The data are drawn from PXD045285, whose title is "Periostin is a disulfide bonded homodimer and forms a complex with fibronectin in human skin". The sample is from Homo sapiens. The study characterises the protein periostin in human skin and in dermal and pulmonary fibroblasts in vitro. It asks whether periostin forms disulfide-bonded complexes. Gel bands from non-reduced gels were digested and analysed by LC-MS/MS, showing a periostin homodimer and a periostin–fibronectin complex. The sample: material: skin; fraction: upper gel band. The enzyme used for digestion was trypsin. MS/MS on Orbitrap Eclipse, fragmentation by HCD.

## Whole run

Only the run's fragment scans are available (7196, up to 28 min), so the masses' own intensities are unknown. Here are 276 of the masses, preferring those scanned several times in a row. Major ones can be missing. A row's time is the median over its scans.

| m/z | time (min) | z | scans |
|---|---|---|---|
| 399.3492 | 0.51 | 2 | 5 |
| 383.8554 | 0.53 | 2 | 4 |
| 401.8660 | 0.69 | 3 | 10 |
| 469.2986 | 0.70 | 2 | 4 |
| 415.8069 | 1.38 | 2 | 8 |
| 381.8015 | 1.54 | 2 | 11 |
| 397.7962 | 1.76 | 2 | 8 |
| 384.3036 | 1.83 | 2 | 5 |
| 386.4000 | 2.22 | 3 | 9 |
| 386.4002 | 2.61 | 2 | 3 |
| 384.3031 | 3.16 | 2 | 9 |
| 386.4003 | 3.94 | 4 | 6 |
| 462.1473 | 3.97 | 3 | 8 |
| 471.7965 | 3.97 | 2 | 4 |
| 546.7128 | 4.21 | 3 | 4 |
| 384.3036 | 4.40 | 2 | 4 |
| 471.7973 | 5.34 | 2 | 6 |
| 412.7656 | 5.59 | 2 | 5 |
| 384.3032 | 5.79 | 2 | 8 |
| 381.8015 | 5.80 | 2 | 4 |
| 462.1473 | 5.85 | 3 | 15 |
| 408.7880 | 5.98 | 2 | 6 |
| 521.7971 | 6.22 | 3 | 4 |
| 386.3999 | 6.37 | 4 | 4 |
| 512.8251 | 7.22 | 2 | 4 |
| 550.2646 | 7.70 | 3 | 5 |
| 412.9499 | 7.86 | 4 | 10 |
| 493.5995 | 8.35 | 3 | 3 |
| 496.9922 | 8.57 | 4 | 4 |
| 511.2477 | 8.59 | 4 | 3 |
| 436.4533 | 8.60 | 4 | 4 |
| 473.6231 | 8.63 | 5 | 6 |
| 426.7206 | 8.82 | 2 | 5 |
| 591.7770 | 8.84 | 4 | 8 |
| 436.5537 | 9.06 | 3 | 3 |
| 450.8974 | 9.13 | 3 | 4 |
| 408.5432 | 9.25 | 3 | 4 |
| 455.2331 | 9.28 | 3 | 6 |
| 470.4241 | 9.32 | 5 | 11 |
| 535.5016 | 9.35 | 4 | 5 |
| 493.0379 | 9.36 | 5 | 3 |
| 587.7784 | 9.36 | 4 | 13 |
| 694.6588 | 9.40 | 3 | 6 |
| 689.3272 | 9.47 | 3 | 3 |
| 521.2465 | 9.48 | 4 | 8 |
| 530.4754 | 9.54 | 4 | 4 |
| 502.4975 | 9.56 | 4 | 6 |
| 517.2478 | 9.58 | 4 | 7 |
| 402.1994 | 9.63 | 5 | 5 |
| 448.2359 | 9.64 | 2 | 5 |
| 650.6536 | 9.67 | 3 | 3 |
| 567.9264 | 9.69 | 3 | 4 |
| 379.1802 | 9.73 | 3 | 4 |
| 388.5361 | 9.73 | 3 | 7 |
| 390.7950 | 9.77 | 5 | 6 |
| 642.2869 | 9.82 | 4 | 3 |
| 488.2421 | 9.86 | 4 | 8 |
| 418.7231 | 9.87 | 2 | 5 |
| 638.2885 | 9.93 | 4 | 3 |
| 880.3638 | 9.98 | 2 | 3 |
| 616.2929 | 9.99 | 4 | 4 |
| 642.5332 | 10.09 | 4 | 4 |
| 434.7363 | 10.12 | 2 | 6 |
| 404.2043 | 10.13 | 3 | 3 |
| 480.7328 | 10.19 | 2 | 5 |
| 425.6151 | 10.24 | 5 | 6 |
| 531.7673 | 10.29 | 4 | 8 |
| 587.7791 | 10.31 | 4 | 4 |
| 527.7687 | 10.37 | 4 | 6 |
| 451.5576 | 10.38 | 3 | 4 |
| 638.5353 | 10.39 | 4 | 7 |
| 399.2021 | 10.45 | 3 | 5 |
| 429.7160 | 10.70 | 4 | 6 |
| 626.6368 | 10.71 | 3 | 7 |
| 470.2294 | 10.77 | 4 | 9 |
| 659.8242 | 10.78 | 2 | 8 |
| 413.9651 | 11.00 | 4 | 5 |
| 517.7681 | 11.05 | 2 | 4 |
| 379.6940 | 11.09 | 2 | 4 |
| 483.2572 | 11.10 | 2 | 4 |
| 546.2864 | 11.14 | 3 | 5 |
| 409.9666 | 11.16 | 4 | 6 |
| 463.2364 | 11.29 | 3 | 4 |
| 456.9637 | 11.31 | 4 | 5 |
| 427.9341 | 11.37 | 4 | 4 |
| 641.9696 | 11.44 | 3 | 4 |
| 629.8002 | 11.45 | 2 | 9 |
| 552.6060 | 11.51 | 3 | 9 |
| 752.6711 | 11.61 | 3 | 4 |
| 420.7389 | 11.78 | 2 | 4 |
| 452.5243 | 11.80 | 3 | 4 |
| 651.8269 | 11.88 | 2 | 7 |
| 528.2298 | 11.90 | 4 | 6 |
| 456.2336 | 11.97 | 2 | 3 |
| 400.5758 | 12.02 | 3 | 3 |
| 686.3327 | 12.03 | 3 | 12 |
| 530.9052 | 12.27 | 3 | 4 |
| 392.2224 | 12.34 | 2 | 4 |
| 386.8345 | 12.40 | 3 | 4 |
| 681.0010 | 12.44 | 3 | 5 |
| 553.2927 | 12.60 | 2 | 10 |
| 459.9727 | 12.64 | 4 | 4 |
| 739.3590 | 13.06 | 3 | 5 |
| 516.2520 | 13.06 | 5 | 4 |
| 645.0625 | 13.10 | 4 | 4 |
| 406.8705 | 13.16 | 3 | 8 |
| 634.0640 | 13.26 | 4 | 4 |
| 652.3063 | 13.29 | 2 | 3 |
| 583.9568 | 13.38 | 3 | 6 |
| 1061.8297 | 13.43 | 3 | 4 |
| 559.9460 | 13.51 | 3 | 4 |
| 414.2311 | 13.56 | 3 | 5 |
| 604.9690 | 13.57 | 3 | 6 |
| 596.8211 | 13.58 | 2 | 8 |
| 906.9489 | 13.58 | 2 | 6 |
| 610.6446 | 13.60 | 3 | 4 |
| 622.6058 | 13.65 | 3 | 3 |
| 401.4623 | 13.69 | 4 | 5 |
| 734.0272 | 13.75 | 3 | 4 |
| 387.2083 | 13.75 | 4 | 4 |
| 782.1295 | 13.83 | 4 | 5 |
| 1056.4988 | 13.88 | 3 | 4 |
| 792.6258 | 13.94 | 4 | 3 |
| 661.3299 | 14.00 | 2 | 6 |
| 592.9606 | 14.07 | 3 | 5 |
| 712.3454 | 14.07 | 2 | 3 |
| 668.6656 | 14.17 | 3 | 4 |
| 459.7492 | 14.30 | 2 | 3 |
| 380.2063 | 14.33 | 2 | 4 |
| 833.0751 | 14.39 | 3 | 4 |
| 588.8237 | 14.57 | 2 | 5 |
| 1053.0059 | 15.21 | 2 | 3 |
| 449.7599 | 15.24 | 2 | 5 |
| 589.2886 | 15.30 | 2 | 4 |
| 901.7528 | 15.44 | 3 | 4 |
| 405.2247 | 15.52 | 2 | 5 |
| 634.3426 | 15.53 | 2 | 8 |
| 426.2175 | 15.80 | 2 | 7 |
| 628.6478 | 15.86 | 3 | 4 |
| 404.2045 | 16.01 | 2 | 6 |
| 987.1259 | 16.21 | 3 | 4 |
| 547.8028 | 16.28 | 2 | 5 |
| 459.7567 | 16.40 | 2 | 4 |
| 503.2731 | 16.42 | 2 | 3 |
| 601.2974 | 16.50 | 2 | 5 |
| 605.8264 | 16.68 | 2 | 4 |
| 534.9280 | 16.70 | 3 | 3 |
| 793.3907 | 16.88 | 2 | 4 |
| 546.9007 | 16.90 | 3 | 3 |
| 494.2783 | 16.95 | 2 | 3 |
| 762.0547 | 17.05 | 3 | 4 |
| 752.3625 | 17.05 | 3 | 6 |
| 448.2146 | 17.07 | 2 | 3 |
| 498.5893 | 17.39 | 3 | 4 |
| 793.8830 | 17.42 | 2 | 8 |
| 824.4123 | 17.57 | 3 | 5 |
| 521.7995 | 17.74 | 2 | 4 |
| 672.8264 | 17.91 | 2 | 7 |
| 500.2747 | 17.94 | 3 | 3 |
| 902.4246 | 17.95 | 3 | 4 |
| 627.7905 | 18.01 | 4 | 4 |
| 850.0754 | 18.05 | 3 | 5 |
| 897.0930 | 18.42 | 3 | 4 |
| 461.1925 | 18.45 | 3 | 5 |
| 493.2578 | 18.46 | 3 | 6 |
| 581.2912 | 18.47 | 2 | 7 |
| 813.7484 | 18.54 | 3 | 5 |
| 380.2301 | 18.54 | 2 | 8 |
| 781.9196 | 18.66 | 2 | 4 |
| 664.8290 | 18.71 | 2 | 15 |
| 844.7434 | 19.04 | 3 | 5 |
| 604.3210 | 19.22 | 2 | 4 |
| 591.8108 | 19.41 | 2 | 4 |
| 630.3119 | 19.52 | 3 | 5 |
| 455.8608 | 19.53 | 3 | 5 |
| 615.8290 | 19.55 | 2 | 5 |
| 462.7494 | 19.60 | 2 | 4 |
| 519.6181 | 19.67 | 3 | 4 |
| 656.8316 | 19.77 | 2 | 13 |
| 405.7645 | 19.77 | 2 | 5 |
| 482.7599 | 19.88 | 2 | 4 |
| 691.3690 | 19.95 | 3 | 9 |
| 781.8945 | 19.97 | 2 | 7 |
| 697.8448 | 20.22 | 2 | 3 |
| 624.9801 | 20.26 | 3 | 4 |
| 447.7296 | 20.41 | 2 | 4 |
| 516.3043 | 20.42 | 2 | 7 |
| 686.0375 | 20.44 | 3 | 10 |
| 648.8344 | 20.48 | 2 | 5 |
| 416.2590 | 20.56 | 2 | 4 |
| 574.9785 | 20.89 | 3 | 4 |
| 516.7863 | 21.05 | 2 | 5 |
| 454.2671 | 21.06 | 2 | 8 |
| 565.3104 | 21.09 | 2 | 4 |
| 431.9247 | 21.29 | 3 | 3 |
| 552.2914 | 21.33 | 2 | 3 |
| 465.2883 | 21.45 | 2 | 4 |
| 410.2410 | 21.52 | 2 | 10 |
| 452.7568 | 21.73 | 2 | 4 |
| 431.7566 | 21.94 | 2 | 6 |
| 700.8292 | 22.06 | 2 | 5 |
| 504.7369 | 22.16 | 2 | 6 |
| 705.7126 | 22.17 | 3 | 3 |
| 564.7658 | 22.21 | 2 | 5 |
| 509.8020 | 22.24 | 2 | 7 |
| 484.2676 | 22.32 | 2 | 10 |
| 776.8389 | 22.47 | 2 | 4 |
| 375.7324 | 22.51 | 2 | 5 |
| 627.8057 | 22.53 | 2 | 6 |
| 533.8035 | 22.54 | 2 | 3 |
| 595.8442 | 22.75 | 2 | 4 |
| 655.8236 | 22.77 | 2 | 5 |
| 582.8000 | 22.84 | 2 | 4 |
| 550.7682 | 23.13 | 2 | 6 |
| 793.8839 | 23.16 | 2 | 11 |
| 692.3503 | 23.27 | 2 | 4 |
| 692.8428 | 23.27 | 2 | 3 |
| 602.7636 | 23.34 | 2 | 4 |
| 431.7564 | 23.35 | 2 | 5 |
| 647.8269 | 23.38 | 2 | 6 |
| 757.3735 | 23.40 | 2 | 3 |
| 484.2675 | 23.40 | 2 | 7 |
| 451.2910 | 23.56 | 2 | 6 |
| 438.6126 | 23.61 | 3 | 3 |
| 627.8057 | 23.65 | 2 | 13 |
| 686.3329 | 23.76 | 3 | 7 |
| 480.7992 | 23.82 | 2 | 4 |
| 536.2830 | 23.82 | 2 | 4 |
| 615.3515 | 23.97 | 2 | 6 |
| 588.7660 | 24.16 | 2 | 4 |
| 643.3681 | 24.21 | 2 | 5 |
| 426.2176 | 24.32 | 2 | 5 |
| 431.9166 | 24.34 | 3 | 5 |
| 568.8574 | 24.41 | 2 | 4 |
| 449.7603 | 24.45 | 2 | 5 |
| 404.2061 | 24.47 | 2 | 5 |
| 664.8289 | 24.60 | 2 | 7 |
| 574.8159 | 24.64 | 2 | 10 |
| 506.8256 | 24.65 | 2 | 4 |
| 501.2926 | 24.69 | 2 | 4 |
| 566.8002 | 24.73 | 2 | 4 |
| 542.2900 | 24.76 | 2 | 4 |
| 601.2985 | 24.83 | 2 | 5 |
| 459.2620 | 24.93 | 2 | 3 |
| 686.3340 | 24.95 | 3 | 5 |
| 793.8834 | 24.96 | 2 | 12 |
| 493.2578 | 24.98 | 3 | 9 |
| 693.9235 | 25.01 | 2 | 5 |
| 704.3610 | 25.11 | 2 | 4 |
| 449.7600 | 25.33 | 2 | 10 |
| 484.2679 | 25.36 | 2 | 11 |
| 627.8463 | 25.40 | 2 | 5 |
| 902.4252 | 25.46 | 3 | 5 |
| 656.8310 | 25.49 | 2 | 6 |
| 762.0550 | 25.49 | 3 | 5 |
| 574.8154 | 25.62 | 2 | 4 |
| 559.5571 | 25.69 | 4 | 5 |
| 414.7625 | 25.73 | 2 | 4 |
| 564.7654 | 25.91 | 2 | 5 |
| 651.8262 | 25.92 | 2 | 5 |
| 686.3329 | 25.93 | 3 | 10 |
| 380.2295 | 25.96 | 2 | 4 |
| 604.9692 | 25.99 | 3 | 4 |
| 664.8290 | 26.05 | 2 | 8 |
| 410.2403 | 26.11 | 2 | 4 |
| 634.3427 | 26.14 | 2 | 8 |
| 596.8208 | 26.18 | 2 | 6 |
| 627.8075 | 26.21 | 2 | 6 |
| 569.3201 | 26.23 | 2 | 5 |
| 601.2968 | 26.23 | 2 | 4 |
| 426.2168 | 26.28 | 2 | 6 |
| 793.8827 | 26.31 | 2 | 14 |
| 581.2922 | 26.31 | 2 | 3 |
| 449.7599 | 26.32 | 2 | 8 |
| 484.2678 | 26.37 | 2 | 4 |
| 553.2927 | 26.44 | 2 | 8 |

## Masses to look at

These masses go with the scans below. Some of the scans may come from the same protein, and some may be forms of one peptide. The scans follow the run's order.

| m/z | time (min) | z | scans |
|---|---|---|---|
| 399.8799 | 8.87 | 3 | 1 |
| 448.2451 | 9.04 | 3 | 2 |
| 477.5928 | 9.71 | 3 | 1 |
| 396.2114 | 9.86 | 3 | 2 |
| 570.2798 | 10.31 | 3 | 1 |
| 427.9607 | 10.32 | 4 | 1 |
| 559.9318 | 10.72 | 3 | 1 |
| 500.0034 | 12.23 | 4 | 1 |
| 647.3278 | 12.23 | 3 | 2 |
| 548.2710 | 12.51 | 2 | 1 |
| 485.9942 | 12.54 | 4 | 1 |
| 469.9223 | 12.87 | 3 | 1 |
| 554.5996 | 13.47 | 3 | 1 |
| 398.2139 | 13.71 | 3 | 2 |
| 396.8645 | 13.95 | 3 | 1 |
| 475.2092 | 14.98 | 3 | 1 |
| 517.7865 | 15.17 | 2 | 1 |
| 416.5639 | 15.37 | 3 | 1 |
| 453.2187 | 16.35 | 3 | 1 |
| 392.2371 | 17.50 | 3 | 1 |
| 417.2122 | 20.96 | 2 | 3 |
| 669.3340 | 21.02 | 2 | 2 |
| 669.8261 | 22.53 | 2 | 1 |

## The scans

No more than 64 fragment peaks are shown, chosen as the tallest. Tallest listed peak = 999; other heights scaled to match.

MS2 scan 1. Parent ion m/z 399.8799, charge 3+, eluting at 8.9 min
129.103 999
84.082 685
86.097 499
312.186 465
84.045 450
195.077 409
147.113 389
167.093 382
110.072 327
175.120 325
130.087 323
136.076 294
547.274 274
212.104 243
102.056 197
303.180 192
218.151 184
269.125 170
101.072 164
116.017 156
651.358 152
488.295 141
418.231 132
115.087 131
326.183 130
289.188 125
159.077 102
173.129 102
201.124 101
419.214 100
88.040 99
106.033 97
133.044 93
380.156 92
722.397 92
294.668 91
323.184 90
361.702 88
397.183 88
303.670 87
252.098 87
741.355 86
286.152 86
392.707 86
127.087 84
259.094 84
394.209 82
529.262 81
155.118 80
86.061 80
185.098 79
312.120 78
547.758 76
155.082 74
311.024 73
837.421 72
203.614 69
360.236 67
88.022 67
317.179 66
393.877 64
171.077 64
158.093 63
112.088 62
Matched peaks: 129.103 y1-H2O; 84.082 immonium K-NH3; 86.097 immonium L/I; 84.045 immonium E-H2O; 147.113 y1; 167.093 a1; 110.072 immonium H; 130.087 y1-NH3; 547.274 y5; 102.056 immonium E; 218.151 y2; 101.072 immonium Q; 651.358 b5; 418.231 y4; 326.183 b5^2+; 289.188 y3; 201.124 y2-NH3; 323.184 b2; 394.209 parent-NH3^3+; 529.262 y5-H2O; 317.179 b5-H2O^2+; 393.877 parent-H2O^3+
Interpretation: H[Carbamidomethyl]KQSLEEAAK
Reliability: very weak
Could also be: HK[Carbamidomethyl]QSLEEAAK (very weak)
The site of the modification is ambiguous.
From: Desmoplakin (DSP, P15924), if the peptide is right

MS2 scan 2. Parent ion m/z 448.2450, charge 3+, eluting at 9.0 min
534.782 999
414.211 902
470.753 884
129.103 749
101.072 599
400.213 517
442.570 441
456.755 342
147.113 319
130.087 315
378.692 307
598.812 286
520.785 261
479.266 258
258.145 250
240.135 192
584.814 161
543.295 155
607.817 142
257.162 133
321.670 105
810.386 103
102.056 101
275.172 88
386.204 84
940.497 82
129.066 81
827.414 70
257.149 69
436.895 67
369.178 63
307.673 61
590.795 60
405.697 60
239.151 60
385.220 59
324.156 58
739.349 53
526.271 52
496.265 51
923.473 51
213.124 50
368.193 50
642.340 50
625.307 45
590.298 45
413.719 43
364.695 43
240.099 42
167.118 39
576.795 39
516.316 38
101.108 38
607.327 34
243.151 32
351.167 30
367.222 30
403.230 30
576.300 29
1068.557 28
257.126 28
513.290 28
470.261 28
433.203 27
Matched peaks: 534.782 b9^2+; 414.211 b7^2+; 470.753 b8^2+; 129.103 y1-H2O; 101.072 immonium Q; 442.570 parent-NH3^3+; 147.113 y1; 130.087 y1-NH3; 378.692 b6^2+; 598.812 b10^2+; 258.145 y2-NH3; 584.814 y10-H2O^2+; 257.162 y2-H2O; 321.670 b5^2+; 810.386 b7-NH3; 102.056 immonium E; 275.172 y2; 386.204 y3-NH3; 940.497 b8; 827.414 b7; 257.149 b4^2+; 590.795 b10-NH3^2+ isotope; 405.697 b7-NH3^2+; 385.220 y3-H2O; 739.349 b6-NH3; 526.271 b9-NH3^2+; 496.265 b4-NH3; 923.473 b8-NH3; 642.340 b5; 625.307 b5-NH3; 590.298 b10-NH3^2+; 516.316 y4; 101.108 immonium K; 367.222 b3-NH3; 403.230 y3; 1068.557 b9; 257.126 int. QQ; 513.290 b4
Interpretation: RRAEENALQQK
Reliability: very strong
From: Desmoplakin (DSP, P15924)

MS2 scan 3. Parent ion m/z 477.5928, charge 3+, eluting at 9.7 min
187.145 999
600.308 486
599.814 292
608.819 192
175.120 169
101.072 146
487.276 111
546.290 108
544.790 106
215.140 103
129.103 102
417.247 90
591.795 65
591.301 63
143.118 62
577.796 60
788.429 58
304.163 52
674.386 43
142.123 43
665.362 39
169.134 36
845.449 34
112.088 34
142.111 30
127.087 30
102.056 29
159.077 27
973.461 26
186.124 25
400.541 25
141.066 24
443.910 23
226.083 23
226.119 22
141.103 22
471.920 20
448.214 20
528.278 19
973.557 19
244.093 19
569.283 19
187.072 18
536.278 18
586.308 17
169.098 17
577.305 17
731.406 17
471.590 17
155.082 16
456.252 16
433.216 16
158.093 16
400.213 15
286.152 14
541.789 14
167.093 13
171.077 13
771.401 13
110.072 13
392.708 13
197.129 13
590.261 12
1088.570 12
Matched peaks: 187.145 a2; 600.308 y9-NH3^2+; 599.814 y9-H2O^2+; 608.819 y9^2+; 175.120 y1; 101.072 immonium Q; 487.276 y7^2+; 546.290 y4; 544.790 y8^2+; 215.140 b2; 417.247 y3; 788.429 y6; 304.163 y2; 674.386 y5; 665.362 y10^2+; 112.088 immonium R-NH3; 102.056 immonium E; 443.910 y10^3+; 471.920 parent-NH3^3+; 528.278 y4-H2O; 244.093 int. QD; 536.278 y8-NH3^2+; 471.590 parent-H2O^3+; 158.093 y1-NH3; 286.152 y2-H2O; 771.401 y6-NH3; 197.129 b2-H2O; 1088.570 y8
Interpretation: TIQDK[Carbamidomethyl]NKEIER
Reliability: moderate
From: Desmoplakin (DSP, P15924), if the peptide is right

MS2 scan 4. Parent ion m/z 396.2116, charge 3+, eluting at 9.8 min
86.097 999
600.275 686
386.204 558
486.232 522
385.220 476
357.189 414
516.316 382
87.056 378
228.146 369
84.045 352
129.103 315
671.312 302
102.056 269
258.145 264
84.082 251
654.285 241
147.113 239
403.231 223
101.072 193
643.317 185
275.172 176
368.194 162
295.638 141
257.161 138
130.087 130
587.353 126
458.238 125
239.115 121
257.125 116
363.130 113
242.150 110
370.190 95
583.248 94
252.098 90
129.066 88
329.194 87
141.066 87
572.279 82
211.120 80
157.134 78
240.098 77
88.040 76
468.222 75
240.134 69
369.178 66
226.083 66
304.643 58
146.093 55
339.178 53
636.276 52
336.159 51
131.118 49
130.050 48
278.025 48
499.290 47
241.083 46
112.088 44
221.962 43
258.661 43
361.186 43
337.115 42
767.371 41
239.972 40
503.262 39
Relative to scan 2, the neutral mass is about 156.10 Da lighter. Recurring here: scan 2's y1, y2, y3 and y4. Moved by the same mass, divided by the ion's charge: scan 2's b4 to 357.189 (b3 here), b5 to 486.232 (b4 here), b7 to 671.312 (b6 here), b7^2+ to 336.159 (b6^2+ here).
Matched peaks: 86.097 immonium L/I; 600.275 b5; 386.204 y3-NH3; 486.232 b4; 385.220 y3-H2O; 357.189 b3; 516.316 y4; 87.056 immonium N; 228.146 b2; 84.045 immonium E-H2O; 129.103 y1-H2O; 671.312 b6; 102.056 immonium E; 258.145 y2-NH3; 84.082 immonium K-NH3; 654.285 b6-NH3; 147.113 y1; 403.231 y3; 101.072 immonium Q; 643.317 a6; 275.172 y2; 257.161 y2-H2O; 130.087 y1-NH3; 587.353 y5; 458.238 a4; 257.125 int. QQ; 242.150 int. LQ; 583.248 b5-NH3; 329.194 a3; 572.279 a5; 211.120 b2-NH3; 468.222 b4-H2O; 339.178 b3-H2O; 336.159 b6^2+; 499.290 y4-NH3; 112.088 immonium R-NH3; 258.661 y4^2+; 767.371 b7-NH3
Interpretation: RAEENALQQK
Reliability: very strong
From: Desmoplakin (DSP, P15924)

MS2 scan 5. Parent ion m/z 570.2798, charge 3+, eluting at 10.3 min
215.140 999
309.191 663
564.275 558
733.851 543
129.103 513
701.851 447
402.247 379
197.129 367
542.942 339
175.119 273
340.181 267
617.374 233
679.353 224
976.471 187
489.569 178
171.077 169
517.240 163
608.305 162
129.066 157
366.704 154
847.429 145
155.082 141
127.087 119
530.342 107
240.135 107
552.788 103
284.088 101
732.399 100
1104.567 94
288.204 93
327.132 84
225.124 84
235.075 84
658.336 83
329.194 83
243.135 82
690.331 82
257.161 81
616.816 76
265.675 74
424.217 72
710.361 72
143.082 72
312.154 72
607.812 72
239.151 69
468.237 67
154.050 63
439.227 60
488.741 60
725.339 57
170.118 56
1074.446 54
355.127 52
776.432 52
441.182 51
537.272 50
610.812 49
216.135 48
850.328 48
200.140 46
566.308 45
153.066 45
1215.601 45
Matched peaks: 215.140 a2; 309.191 y5^2+; 564.275 parent-H2O^3+; 733.851 y12^2+; 701.851 y12-CH4SO^2+; 402.247 y3; 175.119 y1; 617.374 y5; 976.471 y8; 489.569 y12^3+; 608.305 y10-NH3^2+; 366.704 y6^2+; 847.429 y7; 530.342 y4; 552.788 y9^2+; 732.399 y6; 1104.567 y9; 288.204 y2; 225.124 b2-H2O; 235.075 int. SM[Oxidation]; 658.336 y11-CH4SO^2+; 243.135 b2; 690.331 y11^2+; 257.161 y4-NH3^2+; 616.816 y10^2+; 265.675 y4^2+; 424.217 y7^2+; 312.154 b3-H2O; 607.812 y10-H2O^2+; 488.741 y8^2+; 725.339 y12-NH3^2+; 1074.446 b9-H2O; 216.135 int. SK; 1215.601 y10-NH3
Interpretation: EISM[Oxidation]QKEDDSKNLR
Reliability: very strong
From: Desmoplakin (DSP, P15924)

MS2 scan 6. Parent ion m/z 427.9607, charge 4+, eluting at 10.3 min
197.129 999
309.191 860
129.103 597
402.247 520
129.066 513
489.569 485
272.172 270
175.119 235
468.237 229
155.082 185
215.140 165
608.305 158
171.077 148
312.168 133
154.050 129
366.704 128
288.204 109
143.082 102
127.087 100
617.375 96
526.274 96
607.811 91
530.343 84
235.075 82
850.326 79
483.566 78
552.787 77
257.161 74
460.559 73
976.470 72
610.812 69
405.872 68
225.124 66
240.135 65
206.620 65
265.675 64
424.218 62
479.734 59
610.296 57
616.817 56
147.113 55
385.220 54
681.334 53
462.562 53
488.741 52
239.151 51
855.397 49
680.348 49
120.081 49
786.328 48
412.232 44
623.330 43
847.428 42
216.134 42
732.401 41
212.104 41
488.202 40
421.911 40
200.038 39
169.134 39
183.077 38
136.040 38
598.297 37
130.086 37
The same neutral mass as scan 5, at another charge and at about the same time. Shared peaks include scan 5's y6^2+, y7, y7^2+, y8, y8^2+, y9^2+, y10^2+ and y12^3+.
Matched peaks: 309.191 y5^2+; 402.247 y3; 489.569 y12^3+; 175.119 y1; 215.140 a2; 608.305 y10-NH3^2+; 366.704 y6^2+; 288.204 y2; 617.375 y5; 607.811 y10-H2O^2+; 530.343 y4; 235.075 int. SM[Oxidation]; 552.787 y9^2+; 257.161 y4-NH3^2+; 460.559 y11^3+; 976.470 y8; 225.124 b2-H2O; 265.675 y4^2+; 424.218 y7^2+; 479.734 y8-H2O^2+; 616.817 y10^2+; 385.220 y3-NH3; 681.334 y11-H2O^2+; 488.741 y8^2+; 847.428 y7; 216.134 int. SK; 732.401 y6; 488.202 int. KEDD
Interpretation: EISM[Oxidation]QKEDDSKNLR
Reliability: very strong
From: Desmoplakin (DSP, P15924)

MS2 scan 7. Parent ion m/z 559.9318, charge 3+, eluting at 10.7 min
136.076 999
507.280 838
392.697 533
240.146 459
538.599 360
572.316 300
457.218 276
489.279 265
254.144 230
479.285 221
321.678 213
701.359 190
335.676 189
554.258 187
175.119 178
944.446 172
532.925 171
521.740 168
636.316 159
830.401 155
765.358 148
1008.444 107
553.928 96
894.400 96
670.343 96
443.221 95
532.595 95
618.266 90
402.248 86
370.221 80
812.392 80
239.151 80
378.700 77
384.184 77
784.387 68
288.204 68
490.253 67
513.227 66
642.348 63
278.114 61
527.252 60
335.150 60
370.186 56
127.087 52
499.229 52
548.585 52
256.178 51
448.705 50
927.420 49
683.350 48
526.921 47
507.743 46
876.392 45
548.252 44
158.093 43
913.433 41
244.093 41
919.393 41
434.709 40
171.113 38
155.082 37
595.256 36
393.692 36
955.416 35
Matched peaks: 136.076 immonium Y; 507.280 b4; 392.697 b6^2+; 538.599 parent-CH4SO^3+; 572.316 y5-CH4SO; 457.218 b7^2+; 489.279 y4; 254.144 b4^2+; 479.285 a4; 701.359 y6-CH4SO; 335.676 b5^2+; 554.258 parent-NH3^3+; 175.119 y1; 944.446 y8-CH4SO; 521.740 b8^2+; 636.316 y5; 830.401 y7-CH4SO; 765.358 y6; 1008.444 y8; 553.928 parent-H2O^3+; 894.400 y7; 670.343 b5; 402.248 y3; 370.221 b3; 239.151 b2-NH3; 384.184 b6-NH3^2+; 784.387 b6; 288.204 y2; 490.253 b4-NH3; 513.227 b8-NH3^2+; 642.348 a5; 278.114 int. YN; 256.178 b2; 448.705 b7-NH3^2+; 876.392 y7-H2O; 158.093 y1-NH3; 913.433 b7; 244.093 int. NE; 595.256 b9^2+
Interpretation: VRNHYNEEM[Oxidation]SNLR
Reliability: very strong
From: Desmoplakin (DSP, P15924)

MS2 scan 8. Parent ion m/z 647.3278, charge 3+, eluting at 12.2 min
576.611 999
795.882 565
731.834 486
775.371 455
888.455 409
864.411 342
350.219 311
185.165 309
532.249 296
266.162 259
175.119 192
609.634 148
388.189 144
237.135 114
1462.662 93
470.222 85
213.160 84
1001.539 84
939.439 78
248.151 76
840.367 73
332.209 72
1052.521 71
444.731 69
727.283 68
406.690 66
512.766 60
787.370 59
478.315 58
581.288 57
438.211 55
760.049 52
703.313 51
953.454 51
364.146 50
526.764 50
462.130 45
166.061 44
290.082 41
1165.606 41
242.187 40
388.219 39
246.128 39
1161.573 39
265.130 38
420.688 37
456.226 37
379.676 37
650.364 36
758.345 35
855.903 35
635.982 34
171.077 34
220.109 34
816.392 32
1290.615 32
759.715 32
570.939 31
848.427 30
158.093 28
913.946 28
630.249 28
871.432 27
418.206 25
Matched peaks: 576.611 y14^3+; 795.882 y13^2+; 731.834 y12^2+; 775.371 y6; 888.455 y7; 864.411 y14^2+; 350.219 b3; 185.165 a2; 532.249 y4; 266.162 int. HK; 175.119 y1; 609.634 y15^3+; 388.189 y6^2+; 237.135 int. VH; 1462.662 y12; 470.222 b8^2+; 213.160 b2; 1001.539 y8; 939.439 b8; 332.209 b3-H2O; 1052.521 b9; 444.731 y7^2+; 787.370 y13-NH3^2+; 478.315 b4; 581.288 y9^2+; 438.211 int. HKGD; 526.764 b9^2+; 462.130 int. GDEC[Carbamidomethyl]; 290.082 int. EC[Carbamidomethyl]; 1165.606 b10; 242.187 int. LK; 1161.573 y9; 379.676 y6-NH3^2+; 650.364 b6; 758.345 y6-NH3; 855.903 y14-NH3^2+; 1290.615 y10; 158.093 y1-NH3; 913.946 y15^2+; 630.249 y5-NH3; 871.432 y7-NH3; 418.206 y3
Interpretation: IVHKGDEC[Carbamidomethyl]ILKDNNER
Reliability: very strong
From: Desmoplakin (DSP, P15924)

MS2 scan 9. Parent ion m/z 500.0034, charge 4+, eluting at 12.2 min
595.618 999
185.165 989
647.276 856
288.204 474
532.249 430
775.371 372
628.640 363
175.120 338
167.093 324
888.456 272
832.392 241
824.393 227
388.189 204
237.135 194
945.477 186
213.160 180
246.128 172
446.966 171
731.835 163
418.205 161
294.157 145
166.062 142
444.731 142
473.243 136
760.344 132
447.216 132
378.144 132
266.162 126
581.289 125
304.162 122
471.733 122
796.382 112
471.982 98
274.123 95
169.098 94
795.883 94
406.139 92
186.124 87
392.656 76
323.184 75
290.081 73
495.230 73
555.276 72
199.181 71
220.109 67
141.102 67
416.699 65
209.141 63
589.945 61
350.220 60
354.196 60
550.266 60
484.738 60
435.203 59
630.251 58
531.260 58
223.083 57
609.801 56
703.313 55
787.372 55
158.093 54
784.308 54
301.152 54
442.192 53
Matched peaks: 595.618 y14^3+; 185.165 a2; 647.276 y5; 532.249 y4; 775.371 y6; 628.640 y15^3+; 175.120 y1; 888.456 y7; 824.393 y13^2+; 388.189 y6^2+; 237.135 int. VH; 213.160 b2; 246.128 int. C[Carbamidomethyl]I-CO; 446.966 y14^4+; 731.835 y12^2+; 418.205 y3; 444.731 y7^2+; 447.216 y14^4+ isotope; 581.289 y9^2+; 304.162 y2; 471.733 y15^4+; 471.982 y15^4+ isotope; 274.123 int. C[Carbamidomethyl]I; 323.184 int. HK[Carbamidomethyl]; 290.081 int. EC[Carbamidomethyl]; 495.230 int. HK[Carbamidomethyl]GD; 555.276 b9^2+; 209.141 int. VH-CO; 350.220 b3; 354.196 b6^2+; 630.251 y5-NH3; 158.093 y1-NH3
Interpretation: IVHK[Carbamidomethyl]GDEC[Carbamidomethyl]ILKDNNER
Reliability: weak
Could also be: IVHKGD[Carbamidomethyl]EC[Carbamidomethyl]ILKDNNER (very weak); IVH[Carbamidomethyl]KGDEC[Carbamidomethyl]ILKDNNER (very weak)
The site of the modification is ambiguous.
From: Desmoplakin (DSP, P15924), if the peptide is right

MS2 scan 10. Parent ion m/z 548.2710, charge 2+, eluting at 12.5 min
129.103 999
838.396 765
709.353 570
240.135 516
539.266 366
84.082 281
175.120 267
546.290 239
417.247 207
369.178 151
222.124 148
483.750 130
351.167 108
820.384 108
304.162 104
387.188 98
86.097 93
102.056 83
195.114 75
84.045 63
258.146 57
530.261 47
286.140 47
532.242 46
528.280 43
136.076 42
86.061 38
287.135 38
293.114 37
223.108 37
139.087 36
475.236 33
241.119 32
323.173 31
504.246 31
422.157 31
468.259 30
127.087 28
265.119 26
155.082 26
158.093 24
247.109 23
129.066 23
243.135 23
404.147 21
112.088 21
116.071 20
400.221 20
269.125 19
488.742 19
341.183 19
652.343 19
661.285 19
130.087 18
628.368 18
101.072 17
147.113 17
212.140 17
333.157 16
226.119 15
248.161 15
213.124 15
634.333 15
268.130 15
Matched peaks: 838.396 y6; 709.353 y5; 240.135 b2-H2O; 539.266 parent-H2O^2+; 84.082 immonium K-NH3; 175.120 y1; 546.290 y4; 417.247 y3; 369.178 b3-H2O; 483.750 y7^2+; 820.384 y6-H2O; 304.162 y2; 387.188 b3; 86.097 immonium L/I; 102.056 a1; 84.045 immonium E-H2O; 258.146 b2; 532.242 b4-H2O; 528.280 y4-H2O; 136.076 immonium Y; 287.135 y2-NH3; 293.114 int. EY; 475.236 y7-NH3^2+; 241.119 b2-NH3; 422.157 int. EYE; 265.119 int. EY-CO; 158.093 y1-NH3; 243.135 int. EI; 404.147 int. EYE-H2O; 112.088 immonium R-NH3; 400.221 y3-NH3; 661.285 b5-H2O
Interpretation: EKEYEIER
Reliability: very strong
From: Desmoplakin (DSP, P15924)

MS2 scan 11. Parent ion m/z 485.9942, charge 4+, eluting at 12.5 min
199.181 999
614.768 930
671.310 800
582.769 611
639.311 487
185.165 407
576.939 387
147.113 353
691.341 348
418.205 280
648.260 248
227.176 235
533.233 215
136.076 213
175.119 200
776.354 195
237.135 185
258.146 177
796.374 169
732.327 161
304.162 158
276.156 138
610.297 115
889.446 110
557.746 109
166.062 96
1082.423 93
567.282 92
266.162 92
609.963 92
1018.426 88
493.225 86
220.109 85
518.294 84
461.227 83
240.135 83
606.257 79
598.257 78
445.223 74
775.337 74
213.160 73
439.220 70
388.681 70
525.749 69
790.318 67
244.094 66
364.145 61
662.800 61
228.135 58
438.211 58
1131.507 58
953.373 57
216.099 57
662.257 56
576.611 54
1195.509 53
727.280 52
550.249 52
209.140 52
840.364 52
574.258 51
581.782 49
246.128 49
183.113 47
Against scan 8, this peptide measures about 0.99 Da heavier. The peaks in common include that scan's b2, y1 and y3. Moved by the same mass, divided by the ion's charge: that scan's y4 to 533.233, y6 to 776.354, y6^2+ to 388.681, y7 to 889.446, y7^2+ to 445.223.
Matched peaks: 185.165 a2; 576.939 y14^3+; 418.205 y3; 648.260 y5; 533.233 y4; 175.119 y1; 776.354 y6; 796.374 y13^2+; 732.327 y12^2+; 304.162 y2; 610.297 y15^3+ isotope; 889.446 y7; 609.963 y15^3+; 445.223 y7^2+; 213.160 b2; 388.681 y6^2+; 438.211 int. HKGD; 581.782 y9^2+
Interpretation: IVHKGDEC[Carbamidomethyl]ILKDN[Deamidated]NER
Reliability: strong
From: Desmoplakin (DSP, P15924)

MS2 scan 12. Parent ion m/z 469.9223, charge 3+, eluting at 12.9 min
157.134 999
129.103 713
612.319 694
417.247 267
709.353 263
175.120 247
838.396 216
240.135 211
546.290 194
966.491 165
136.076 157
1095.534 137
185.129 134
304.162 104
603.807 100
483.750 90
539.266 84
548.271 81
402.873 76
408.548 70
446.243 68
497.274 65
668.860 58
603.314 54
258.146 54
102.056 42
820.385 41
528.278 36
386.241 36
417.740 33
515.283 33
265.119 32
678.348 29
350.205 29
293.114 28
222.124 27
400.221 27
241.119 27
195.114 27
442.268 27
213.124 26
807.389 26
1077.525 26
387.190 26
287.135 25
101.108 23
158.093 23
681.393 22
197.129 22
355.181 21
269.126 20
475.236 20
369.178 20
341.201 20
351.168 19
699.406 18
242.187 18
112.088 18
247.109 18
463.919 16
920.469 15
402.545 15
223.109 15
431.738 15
Relative to scan 10, this peptide measures about 312.22 Da heavier. Recurring here: that scan's y1, y2, y3, y4, y5, y6 and y7^2+. Shifted by that mass: scan 10's b3 to 699.406 (b6 here).
Matched peaks: 157.134 a2; 612.319 y9^2+; 417.247 y3; 709.353 y5; 175.120 y1; 838.396 y6; 240.135 int. KE-H2O; 546.290 y4; 966.491 y7; 136.076 immonium Y; 1095.534 y8; 185.129 b2; 304.162 y2; 603.807 y9-NH3^2+; 483.750 y7^2+; 539.266 y8-H2O^2+; 548.271 y8^2+; 408.548 y9^3+; 446.243 y10^3+; 668.860 y10^2+; 603.314 y9-H2O^2+; 258.146 int. KE; 102.056 immonium E; 820.385 y6-H2O; 528.278 y4-H2O; 386.241 int. KEK; 515.283 int. KEKE; 265.119 int. EY-CO; 350.205 b6^2+; 293.114 int. EY; 400.221 y3-NH3; 442.268 b4; 213.124 b4-NH3^2+; 1077.525 y8-H2O; 387.190 int. EKE; 287.135 y2-NH3; 101.108 immonium K; 158.093 y1-NH3; 681.393 b6-H2O; 355.181 y5^2+; 475.236 y7-NH3^2+; 369.178 int. EKE-H2O; 341.201 b6-H2O^2+; 699.406 b6; 242.187 int. IK; 112.088 immonium R-NH3; 463.919 parent-H2O^3+; 431.738 b7^2+
Interpretation: AIKEKEYEIER
Reliability: very strong
From: Desmoplakin (DSP, P15924)

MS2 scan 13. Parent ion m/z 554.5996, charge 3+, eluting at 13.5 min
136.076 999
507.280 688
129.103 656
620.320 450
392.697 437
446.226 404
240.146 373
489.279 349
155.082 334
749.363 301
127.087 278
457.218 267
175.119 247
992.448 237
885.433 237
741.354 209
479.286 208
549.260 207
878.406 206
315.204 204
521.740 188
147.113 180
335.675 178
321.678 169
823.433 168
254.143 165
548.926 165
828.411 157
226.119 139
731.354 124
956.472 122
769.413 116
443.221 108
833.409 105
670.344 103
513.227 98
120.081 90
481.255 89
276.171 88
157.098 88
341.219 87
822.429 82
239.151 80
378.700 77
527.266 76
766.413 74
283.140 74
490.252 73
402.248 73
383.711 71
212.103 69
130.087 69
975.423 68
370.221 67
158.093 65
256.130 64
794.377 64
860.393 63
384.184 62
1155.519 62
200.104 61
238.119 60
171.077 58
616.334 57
Relative to scan 7, the neutral mass is about 16.00 Da lighter. The peaks in common include scan 7's b5, b5^2+, b6^2+, b7^2+, b8^2+, y1, y3 and y4. Shifted by that mass: scan 7's y5 to 620.320, y6 to 749.363, y7 to 878.406, y8 to 992.448.
Matched peaks: 136.076 immonium Y; 507.280 b4; 620.320 y5; 392.697 b6^2+; 489.279 y4; 749.363 y6; 457.218 b7^2+; 175.119 y1; 992.448 y8; 479.286 a4; 549.260 parent-NH3^3+ isotope; 878.406 y7; 521.740 b8^2+; 335.675 b5^2+; 254.143 b4^2+; 548.926 parent-NH3^3+; 731.354 y6-H2O; 670.344 b5; 513.227 b8-NH3^2+; 239.151 b2-NH3; 490.252 b4-NH3; 402.248 y3; 975.423 y8-NH3; 370.221 b3; 158.093 y1-NH3; 860.393 y7-H2O; 384.184 b6-NH3^2+; 1155.519 y9
Interpretation: VRNHYNEEMSNLR
Reliability: very strong
From: Desmoplakin (DSP, P15924)

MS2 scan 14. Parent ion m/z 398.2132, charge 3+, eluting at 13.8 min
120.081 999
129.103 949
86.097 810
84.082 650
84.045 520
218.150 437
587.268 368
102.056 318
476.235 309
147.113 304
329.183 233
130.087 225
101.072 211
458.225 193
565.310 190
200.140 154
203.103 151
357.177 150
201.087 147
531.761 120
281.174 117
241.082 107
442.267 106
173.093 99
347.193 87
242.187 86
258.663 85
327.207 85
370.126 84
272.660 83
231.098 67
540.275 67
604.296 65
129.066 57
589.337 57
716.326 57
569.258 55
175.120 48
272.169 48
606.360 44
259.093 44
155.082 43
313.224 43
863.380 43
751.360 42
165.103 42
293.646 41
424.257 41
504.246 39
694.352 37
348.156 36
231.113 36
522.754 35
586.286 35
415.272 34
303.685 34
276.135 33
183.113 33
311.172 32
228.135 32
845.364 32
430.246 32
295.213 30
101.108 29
Matched peaks: 120.081 immonium F; 129.103 y1-H2O; 86.097 immonium L/I; 84.082 immonium K-NH3; 84.045 immonium E-H2O; 218.150 y2; 587.268 y5-NH3; 102.056 immonium E; 476.235 y4; 147.113 y1; 329.183 y3-H2O; 130.087 y1-NH3; 101.072 immonium Q; 458.225 y4-H2O; 200.140 y2-H2O; 201.087 int. AE; 531.761 y9-NH3^2+; 241.082 int. EE-H2O; 442.267 b4; 173.093 int. AE-CO; 347.193 y3; 242.187 b2; 231.098 int. EE-CO; 540.275 y9^2+; 604.296 y5; 589.337 b5; 259.093 int. EE; 313.224 b3; 863.380 y7-NH3; 751.360 y6; 293.646 y5-H2O^2+; 424.257 b4-H2O; 348.156 int. AEF; 586.286 y5-H2O; 276.135 int. FQ; 295.213 b3-H2O; 101.108 immonium K
Interpretation: LKAEFQEEAK
Reliability: very strong
From: Desmoplakin (DSP, P15924)

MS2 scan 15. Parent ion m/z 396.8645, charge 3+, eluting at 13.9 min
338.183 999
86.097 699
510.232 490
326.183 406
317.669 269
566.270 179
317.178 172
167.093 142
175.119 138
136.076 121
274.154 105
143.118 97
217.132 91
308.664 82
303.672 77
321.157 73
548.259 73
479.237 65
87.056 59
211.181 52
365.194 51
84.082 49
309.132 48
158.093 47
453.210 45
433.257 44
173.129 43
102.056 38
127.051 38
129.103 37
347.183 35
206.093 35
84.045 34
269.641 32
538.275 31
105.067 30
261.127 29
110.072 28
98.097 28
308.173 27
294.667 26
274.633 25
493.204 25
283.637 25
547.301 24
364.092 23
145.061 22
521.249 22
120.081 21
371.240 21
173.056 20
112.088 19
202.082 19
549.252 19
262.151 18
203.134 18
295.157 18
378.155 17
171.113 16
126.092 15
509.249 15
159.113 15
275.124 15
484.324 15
Matched peaks: 338.183 y2; 86.097 immonium L/I; 510.232 y4; 566.270 b5; 175.119 y1; 136.076 immonium Y; 143.118 a2; 321.157 y2-NH3; 548.259 b5-H2O; 479.237 b4; 87.056 immonium N; 365.194 b3; 309.132 int. H[Carbamidomethyl]N; 158.093 y1-NH3; 453.210 y3; 347.183 b3-H2O; 538.275 a5; 110.072 immonium H; 308.173 int. IH[Carbamidomethyl]; 274.633 b5-H2O^2+; 493.204 y4-NH3; 283.637 b5^2+; 145.061 int. GD-CO; 173.056 int. GD; 112.088 immonium R-NH3; 202.082 int. NS; 171.113 b2; 509.249 int. IH[Carbamidomethyl]NS; 275.124 b5-NH3^2+
Interpretation: GIH[Carbamidomethyl]NSIGDYR
Reliability: moderate
Could also be: [Carbamidomethyl]-GIHNSIGDYR (very weak)
The site of the modification is ambiguous.
From: Desmoplakin (DSP, P15924), if the peptide is right

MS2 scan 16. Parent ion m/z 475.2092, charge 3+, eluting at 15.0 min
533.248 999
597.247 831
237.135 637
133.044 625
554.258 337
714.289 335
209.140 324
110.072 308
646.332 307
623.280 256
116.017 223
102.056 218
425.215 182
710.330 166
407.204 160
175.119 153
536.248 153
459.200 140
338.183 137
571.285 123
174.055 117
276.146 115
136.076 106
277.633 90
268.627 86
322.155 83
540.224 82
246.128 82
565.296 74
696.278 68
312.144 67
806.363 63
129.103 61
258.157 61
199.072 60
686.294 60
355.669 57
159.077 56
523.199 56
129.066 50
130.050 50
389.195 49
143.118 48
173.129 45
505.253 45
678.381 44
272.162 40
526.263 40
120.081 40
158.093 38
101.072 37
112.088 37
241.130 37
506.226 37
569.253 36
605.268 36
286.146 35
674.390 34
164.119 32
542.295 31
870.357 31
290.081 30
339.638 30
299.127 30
Matched peaks: 533.248 y4-CH4SO; 597.247 y4; 237.135 b2; 133.044 immonium C(cam); 554.258 b5; 714.289 b6; 209.140 a2; 110.072 immonium H; 646.332 y5-CH4SO; 102.056 immonium E; 425.215 b4; 710.330 y5; 407.204 b4-H2O; 175.119 y1; 536.248 b5-H2O; 338.183 b3; 277.633 b5^2+; 268.627 b5-H2O^2+; 322.155 y2; 540.224 y3; 696.278 b6-H2O; 806.363 y6-CH4SO; 258.157 y2-CH4SO; 686.294 a6; 355.669 y5^2+; 523.199 y3-NH3; 526.263 a5; 158.093 y1-NH3; 112.088 immonium R-NH3; 870.357 y6; 290.081 int. EC[Carbamidomethyl]; 299.127 y4^2+
Interpretation: HVTSEC[Carbamidomethyl]LGW[Dioxidation]M[Oxidation]R
Reliability: strong
From: Desmoplakin (DSP, P15924)

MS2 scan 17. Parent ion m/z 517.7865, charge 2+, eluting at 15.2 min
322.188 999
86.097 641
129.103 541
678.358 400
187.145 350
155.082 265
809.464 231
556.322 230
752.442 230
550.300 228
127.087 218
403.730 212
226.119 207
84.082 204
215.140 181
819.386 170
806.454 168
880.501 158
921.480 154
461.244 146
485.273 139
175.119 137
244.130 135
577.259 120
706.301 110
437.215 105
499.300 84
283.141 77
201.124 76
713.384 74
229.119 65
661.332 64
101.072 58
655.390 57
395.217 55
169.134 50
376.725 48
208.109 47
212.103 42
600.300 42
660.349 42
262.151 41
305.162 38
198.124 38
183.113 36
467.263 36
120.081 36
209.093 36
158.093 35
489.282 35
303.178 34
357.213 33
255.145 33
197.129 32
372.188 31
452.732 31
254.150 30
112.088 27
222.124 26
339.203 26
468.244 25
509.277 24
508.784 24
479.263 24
Matched peaks: 322.188 y2; 86.097 immonium L/I; 678.358 y5; 550.300 y4; 403.730 y6^2+; 84.082 immonium K-NH3; 806.454 y6; 921.480 y7; 461.244 y7^2+; 485.273 b4; 175.119 y1; 244.130 int. DK; 437.215 y3; 201.124 a2; 713.384 b6; 229.119 b2; 661.332 y5-NH3; 101.072 immonium Q; 395.217 y6-NH3^2+; 660.349 y5-H2O; 305.162 y2-NH3; 467.263 b4-H2O; 120.081 immonium F; 158.093 y1-NH3; 357.213 b3; 372.188 int. DKQ; 452.732 y7-NH3^2+; 112.088 immonium R-NH3; 339.203 b3-H2O; 468.244 b4-NH3; 509.277 parent-NH3^2+; 508.784 parent-H2O^2+
Interpretation: IDKQIDFR
Reliability: very strong
From: Desmoplakin (DSP, P15924)

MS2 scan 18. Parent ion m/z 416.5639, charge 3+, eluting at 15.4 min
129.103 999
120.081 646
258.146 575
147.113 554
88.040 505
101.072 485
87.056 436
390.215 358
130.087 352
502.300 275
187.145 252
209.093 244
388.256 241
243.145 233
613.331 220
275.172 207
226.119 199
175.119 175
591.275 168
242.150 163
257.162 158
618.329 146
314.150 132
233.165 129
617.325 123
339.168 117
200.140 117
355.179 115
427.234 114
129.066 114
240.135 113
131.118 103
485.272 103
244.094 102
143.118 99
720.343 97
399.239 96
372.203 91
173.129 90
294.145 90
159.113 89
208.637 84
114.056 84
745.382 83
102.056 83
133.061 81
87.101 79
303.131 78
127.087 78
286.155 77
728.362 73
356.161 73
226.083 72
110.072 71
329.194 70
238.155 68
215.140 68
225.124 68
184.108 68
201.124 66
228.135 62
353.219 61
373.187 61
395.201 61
Matched peaks: 129.103 y1-H2O; 120.081 immonium F; 258.146 y2-NH3; 147.113 y1; 88.040 immonium D; 101.072 immonium Q; 87.056 a1; 390.215 b3; 130.087 y1-NH3; 502.300 y4; 388.256 y3; 243.145 b2; 613.331 y5-NH3; 275.172 y2; 226.119 b2-NH3; 242.150 int. LQ; 257.162 y2-H2O; 618.329 b5; 200.140 int. NL-CO; 485.272 y4-NH3; 244.094 int. DQ; 372.203 b3-H2O; 745.382 y6; 228.135 int. NL; 373.187 b3-NH3
Interpretation: NKFLDQNLQK
Reliability: very strong
From: Desmoplakin (DSP, P15924)

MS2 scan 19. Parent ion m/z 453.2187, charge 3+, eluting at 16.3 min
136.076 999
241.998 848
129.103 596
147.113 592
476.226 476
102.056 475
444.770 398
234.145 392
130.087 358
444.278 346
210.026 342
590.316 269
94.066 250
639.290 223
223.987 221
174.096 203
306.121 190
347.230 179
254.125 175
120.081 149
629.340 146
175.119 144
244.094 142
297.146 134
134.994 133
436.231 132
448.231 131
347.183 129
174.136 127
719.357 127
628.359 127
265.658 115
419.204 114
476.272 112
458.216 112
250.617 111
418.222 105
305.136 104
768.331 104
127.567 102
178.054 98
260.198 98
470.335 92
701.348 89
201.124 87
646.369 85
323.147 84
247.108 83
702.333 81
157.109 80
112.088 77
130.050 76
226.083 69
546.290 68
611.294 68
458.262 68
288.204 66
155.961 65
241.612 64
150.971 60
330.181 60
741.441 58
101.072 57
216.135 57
Matched peaks: 136.076 immonium Y; 129.103 y1-H2O; 147.113 y1; 476.226 b3; 102.056 immonium E; 234.145 y2; 130.087 y1-NH3; 590.316 y5; 639.290 b4; 174.096 b2^2+; 347.230 y3; 448.231 a3; 347.183 b2; 719.357 y6; 476.272 y4; 458.216 b3-H2O; 768.331 b5; 701.348 y6-H2O; 702.333 y6-NH3; 112.088 immonium R-NH3; 611.294 a4; 458.262 y4-H2O; 216.135 y2-H2O
Interpretation: RW[Trp->Kynurenin]EYENELSK
Reliability: strong
From: Desmoplakin (DSP, P15924)

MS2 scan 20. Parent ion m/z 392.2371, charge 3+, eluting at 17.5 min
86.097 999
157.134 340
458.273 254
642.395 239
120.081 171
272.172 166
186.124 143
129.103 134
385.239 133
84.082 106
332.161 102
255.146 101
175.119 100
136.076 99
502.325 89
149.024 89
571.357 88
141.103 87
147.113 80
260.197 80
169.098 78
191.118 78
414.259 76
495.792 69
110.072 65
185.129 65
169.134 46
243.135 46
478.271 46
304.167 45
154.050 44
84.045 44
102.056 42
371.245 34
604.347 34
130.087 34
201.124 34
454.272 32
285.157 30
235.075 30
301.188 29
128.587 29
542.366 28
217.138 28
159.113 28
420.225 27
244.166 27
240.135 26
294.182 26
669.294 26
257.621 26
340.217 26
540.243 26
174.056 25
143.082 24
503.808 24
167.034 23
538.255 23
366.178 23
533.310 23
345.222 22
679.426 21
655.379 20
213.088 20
Matched peaks: 86.097 immonium L/I; 157.134 a2; 458.273 y4; 642.395 y6; 272.172 y2; 186.124 y3^2+; 255.146 y2-NH3; 175.119 y1; 136.076 immonium Y; 571.357 y5; 414.259 y7^2+; 495.792 y8^2+; 185.129 b2; 371.245 y3; 604.347 b5; 201.124 int. IS; 420.225 int. YK[Carbamidomethyl]A; 533.310 b4
Interpretation: ALYK[Carbamidomethyl]AISVPR
Reliability: strong
From: Desmoplakin (DSP, P15924)

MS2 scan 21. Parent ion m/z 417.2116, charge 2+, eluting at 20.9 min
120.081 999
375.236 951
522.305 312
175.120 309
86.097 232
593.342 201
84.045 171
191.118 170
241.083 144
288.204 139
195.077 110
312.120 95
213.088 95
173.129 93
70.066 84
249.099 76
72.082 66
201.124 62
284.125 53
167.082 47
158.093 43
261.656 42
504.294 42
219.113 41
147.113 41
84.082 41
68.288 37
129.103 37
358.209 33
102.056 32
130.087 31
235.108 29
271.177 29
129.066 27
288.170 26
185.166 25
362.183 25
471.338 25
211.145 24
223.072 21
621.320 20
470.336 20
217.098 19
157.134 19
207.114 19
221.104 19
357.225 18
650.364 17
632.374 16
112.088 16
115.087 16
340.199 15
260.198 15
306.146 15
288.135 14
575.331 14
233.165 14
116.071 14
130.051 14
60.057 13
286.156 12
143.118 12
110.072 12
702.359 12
Matched peaks: 120.081 immonium F; 375.236 y3; 522.305 y4; 175.120 y1; 86.097 immonium L/I; 593.342 y5; 84.045 a1; 191.118 int. AF-CO; 241.083 b2; 288.204 y2; 312.120 b3; 213.088 a2; 173.129 int. SI-CO; 201.124 int. SI; 284.125 a3; 158.093 y1-NH3; 261.656 y4^2+; 504.294 y4-H2O; 219.113 int. AF; 358.209 y3-NH3; 102.056 immonium E; 235.108 int. FS; 271.177 y2-NH3; 288.170 y5-H2O^2+; 223.072 b2-H2O; 217.098 int. FS-H2O; 207.114 int. FS-CO; 357.225 y3-H2O; 112.088 immonium R-NH3; 306.146 int. AFS; 288.135 int. AFS-H2O; 575.331 y5-H2O
Interpretation: [Gln->pyro-Glu]-QEAFSIR
Reliability: very strong
From: Desmoplakin (DSP, P15924)

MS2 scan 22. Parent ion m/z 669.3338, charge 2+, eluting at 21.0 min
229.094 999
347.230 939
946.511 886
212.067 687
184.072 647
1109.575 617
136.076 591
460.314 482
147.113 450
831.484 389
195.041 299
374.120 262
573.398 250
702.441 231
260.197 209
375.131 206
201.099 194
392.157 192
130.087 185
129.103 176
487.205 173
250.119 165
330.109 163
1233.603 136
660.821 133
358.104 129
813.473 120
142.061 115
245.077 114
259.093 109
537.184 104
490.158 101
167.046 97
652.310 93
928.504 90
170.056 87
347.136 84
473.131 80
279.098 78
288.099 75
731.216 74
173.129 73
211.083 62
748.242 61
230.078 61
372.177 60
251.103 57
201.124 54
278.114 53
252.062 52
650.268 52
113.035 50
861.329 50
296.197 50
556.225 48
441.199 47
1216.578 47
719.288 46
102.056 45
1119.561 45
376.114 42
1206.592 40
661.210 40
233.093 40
Matched peaks: 229.094 b2; 347.230 y3; 946.511 y8; 212.067 b2-NH3; 1109.575 y9; 136.076 immonium Y; 460.314 y4; 147.113 y1; 831.484 y7; 374.120 int. DEE; 573.398 y5; 702.441 y6; 260.197 y2; 375.131 b3-NH3; 201.099 a2; 392.157 b3; 130.087 y1-NH3; 129.103 y1-H2O; 487.205 int. DEEI; 250.119 int. NY-CO; 660.821 parent-NH3^2+; 813.473 y7-H2O; 245.077 int. DE; 259.093 int. EE; 537.184 int. YDEE; 490.158 b4-NH3; 928.504 y8-H2O; 279.098 int. YD; 173.129 int. IS-CO; 211.083 b2-H2O; 748.242 b6-NH3; 372.177 int. EEI; 251.103 int. YD-CO; 201.124 int. IS; 278.114 int. NY; 861.329 b7-NH3; 102.056 immonium E; 1206.592 y10-NH3
Interpretation: NNYDEEIISLK
Reliability: very strong
From: Desmoplakin (DSP, P15924)

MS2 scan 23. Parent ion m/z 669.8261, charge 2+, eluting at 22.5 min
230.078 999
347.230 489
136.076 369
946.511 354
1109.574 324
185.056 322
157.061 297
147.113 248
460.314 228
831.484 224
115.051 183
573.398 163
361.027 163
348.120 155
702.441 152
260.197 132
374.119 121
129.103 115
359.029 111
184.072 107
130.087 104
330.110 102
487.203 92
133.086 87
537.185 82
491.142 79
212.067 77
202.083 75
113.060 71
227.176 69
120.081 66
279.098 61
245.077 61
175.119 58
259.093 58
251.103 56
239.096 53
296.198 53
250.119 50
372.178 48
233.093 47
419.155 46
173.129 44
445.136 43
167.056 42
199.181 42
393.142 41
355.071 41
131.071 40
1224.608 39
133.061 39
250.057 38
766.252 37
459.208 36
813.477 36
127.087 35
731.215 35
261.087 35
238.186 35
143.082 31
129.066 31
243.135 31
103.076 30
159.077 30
Relative to scan 22, this peptide measures about 0.98 Da heavier. Shared peaks include scan 22's y2, y3, y4, y5, y6, y7, y8 and y9. Moved by the same mass: that scan's b2 to 230.078, b3 to 393.142.
Matched peaks: 230.078 b2; 347.230 y3; 136.076 immonium Y; 946.511 y8; 1109.574 y9; 147.113 y1; 460.314 y4; 831.484 y7; 573.398 y5; 702.441 y6; 260.197 y2; 374.119 int. DEE; 129.103 y1-H2O; 130.087 y1-NH3; 487.203 int. DEEI; 537.185 int. YDEE; 491.142 b4-NH3; 212.067 b2-H2O; 202.083 a2; 227.176 int. II; 279.098 int. N[Deamidated]Y; 245.077 int. DE; 259.093 int. EE; 251.103 int. N[Deamidated]Y-CO; 372.178 int. EEI; 199.181 int. II-CO; 393.142 b3; 1224.608 y10; 766.252 b6; 813.477 y7-H2O; 243.135 int. EI
Interpretation: NN[Deamidated]YDEEIISLK
Reliability: strong
Could also be: N[Deamidated]NYDEEIISLK (very weak)
The site of the modification is ambiguous.
From: Desmoplakin (DSP, P15924)

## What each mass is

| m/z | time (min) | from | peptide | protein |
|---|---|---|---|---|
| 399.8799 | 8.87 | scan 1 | H[Carbamidomethyl]KQSLEEAAK (only a guess) | DSP, if the peptide is right |
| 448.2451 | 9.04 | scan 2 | RRAEENALQQK | DSP |
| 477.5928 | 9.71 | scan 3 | TIQDK[Carbamidomethyl]NKEIER (uncertain) | DSP, if the peptide is right |
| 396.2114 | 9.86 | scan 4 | RAEENALQQK | DSP |
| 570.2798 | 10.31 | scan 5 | EISM[Oxidation]QKEDDSKNLR | DSP |
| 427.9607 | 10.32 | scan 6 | EISM[Oxidation]QKEDDSKNLR | DSP |
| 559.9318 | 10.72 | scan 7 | VRNHYNEEM[Oxidation]SNLR | DSP |
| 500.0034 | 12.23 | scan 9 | IVHK[Carbamidomethyl]GDEC[Carbamidomethyl]ILKDNNER (only a guess) | DSP, if the peptide is right |
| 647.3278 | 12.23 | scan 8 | IVHKGDEC[Carbamidomethyl]ILKDNNER | DSP |
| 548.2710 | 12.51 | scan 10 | EKEYEIER | DSP |
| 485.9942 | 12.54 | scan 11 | IVHKGDEC[Carbamidomethyl]ILKDN[Deamidated]NER | DSP |
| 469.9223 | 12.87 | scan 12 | AIKEKEYEIER | DSP |
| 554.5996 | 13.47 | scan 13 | VRNHYNEEMSNLR | DSP |
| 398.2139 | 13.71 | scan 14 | LKAEFQEEAK | DSP |
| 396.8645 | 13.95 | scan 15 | GIH[Carbamidomethyl]NSIGDYR (uncertain) | DSP, if the peptide is right |
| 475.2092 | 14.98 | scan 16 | HVTSEC[Carbamidomethyl]LGW[Dioxidation]M[Oxidation]R | DSP |
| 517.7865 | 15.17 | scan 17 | IDKQIDFR | DSP |
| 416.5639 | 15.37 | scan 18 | NKFLDQNLQK | DSP |
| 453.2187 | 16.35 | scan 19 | RW[Trp->Kynurenin]EYENELSK | DSP |
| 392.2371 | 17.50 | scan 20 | ALYK[Carbamidomethyl]AISVPR | DSP |
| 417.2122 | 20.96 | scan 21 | [Gln->pyro-Glu]-QEAFSIR | DSP |
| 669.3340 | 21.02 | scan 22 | NNYDEEIISLK | DSP |
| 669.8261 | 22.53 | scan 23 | NN[Deamidated]YDEEIISLK (site uncertain) | DSP |

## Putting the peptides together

- Scans 2, 4, 5, 6, 7, 8, 10, 11, 12, 13, 14, 16, 17, 18, 19, 20, 21, 22 and 23: 15 peptides of Desmoplakin (DSP, P15924). These scans cover residues 151-160, 186-196, 309-315, 475-490, 870-877, 1055-1064, 1163-1173, 1195-1207, 1223-1236, 1268-1278, 1330-1339, 1341-1350 and 1353-1363 of its 2871 residues. Scans 1, 3, 9 and 15 may belong here too.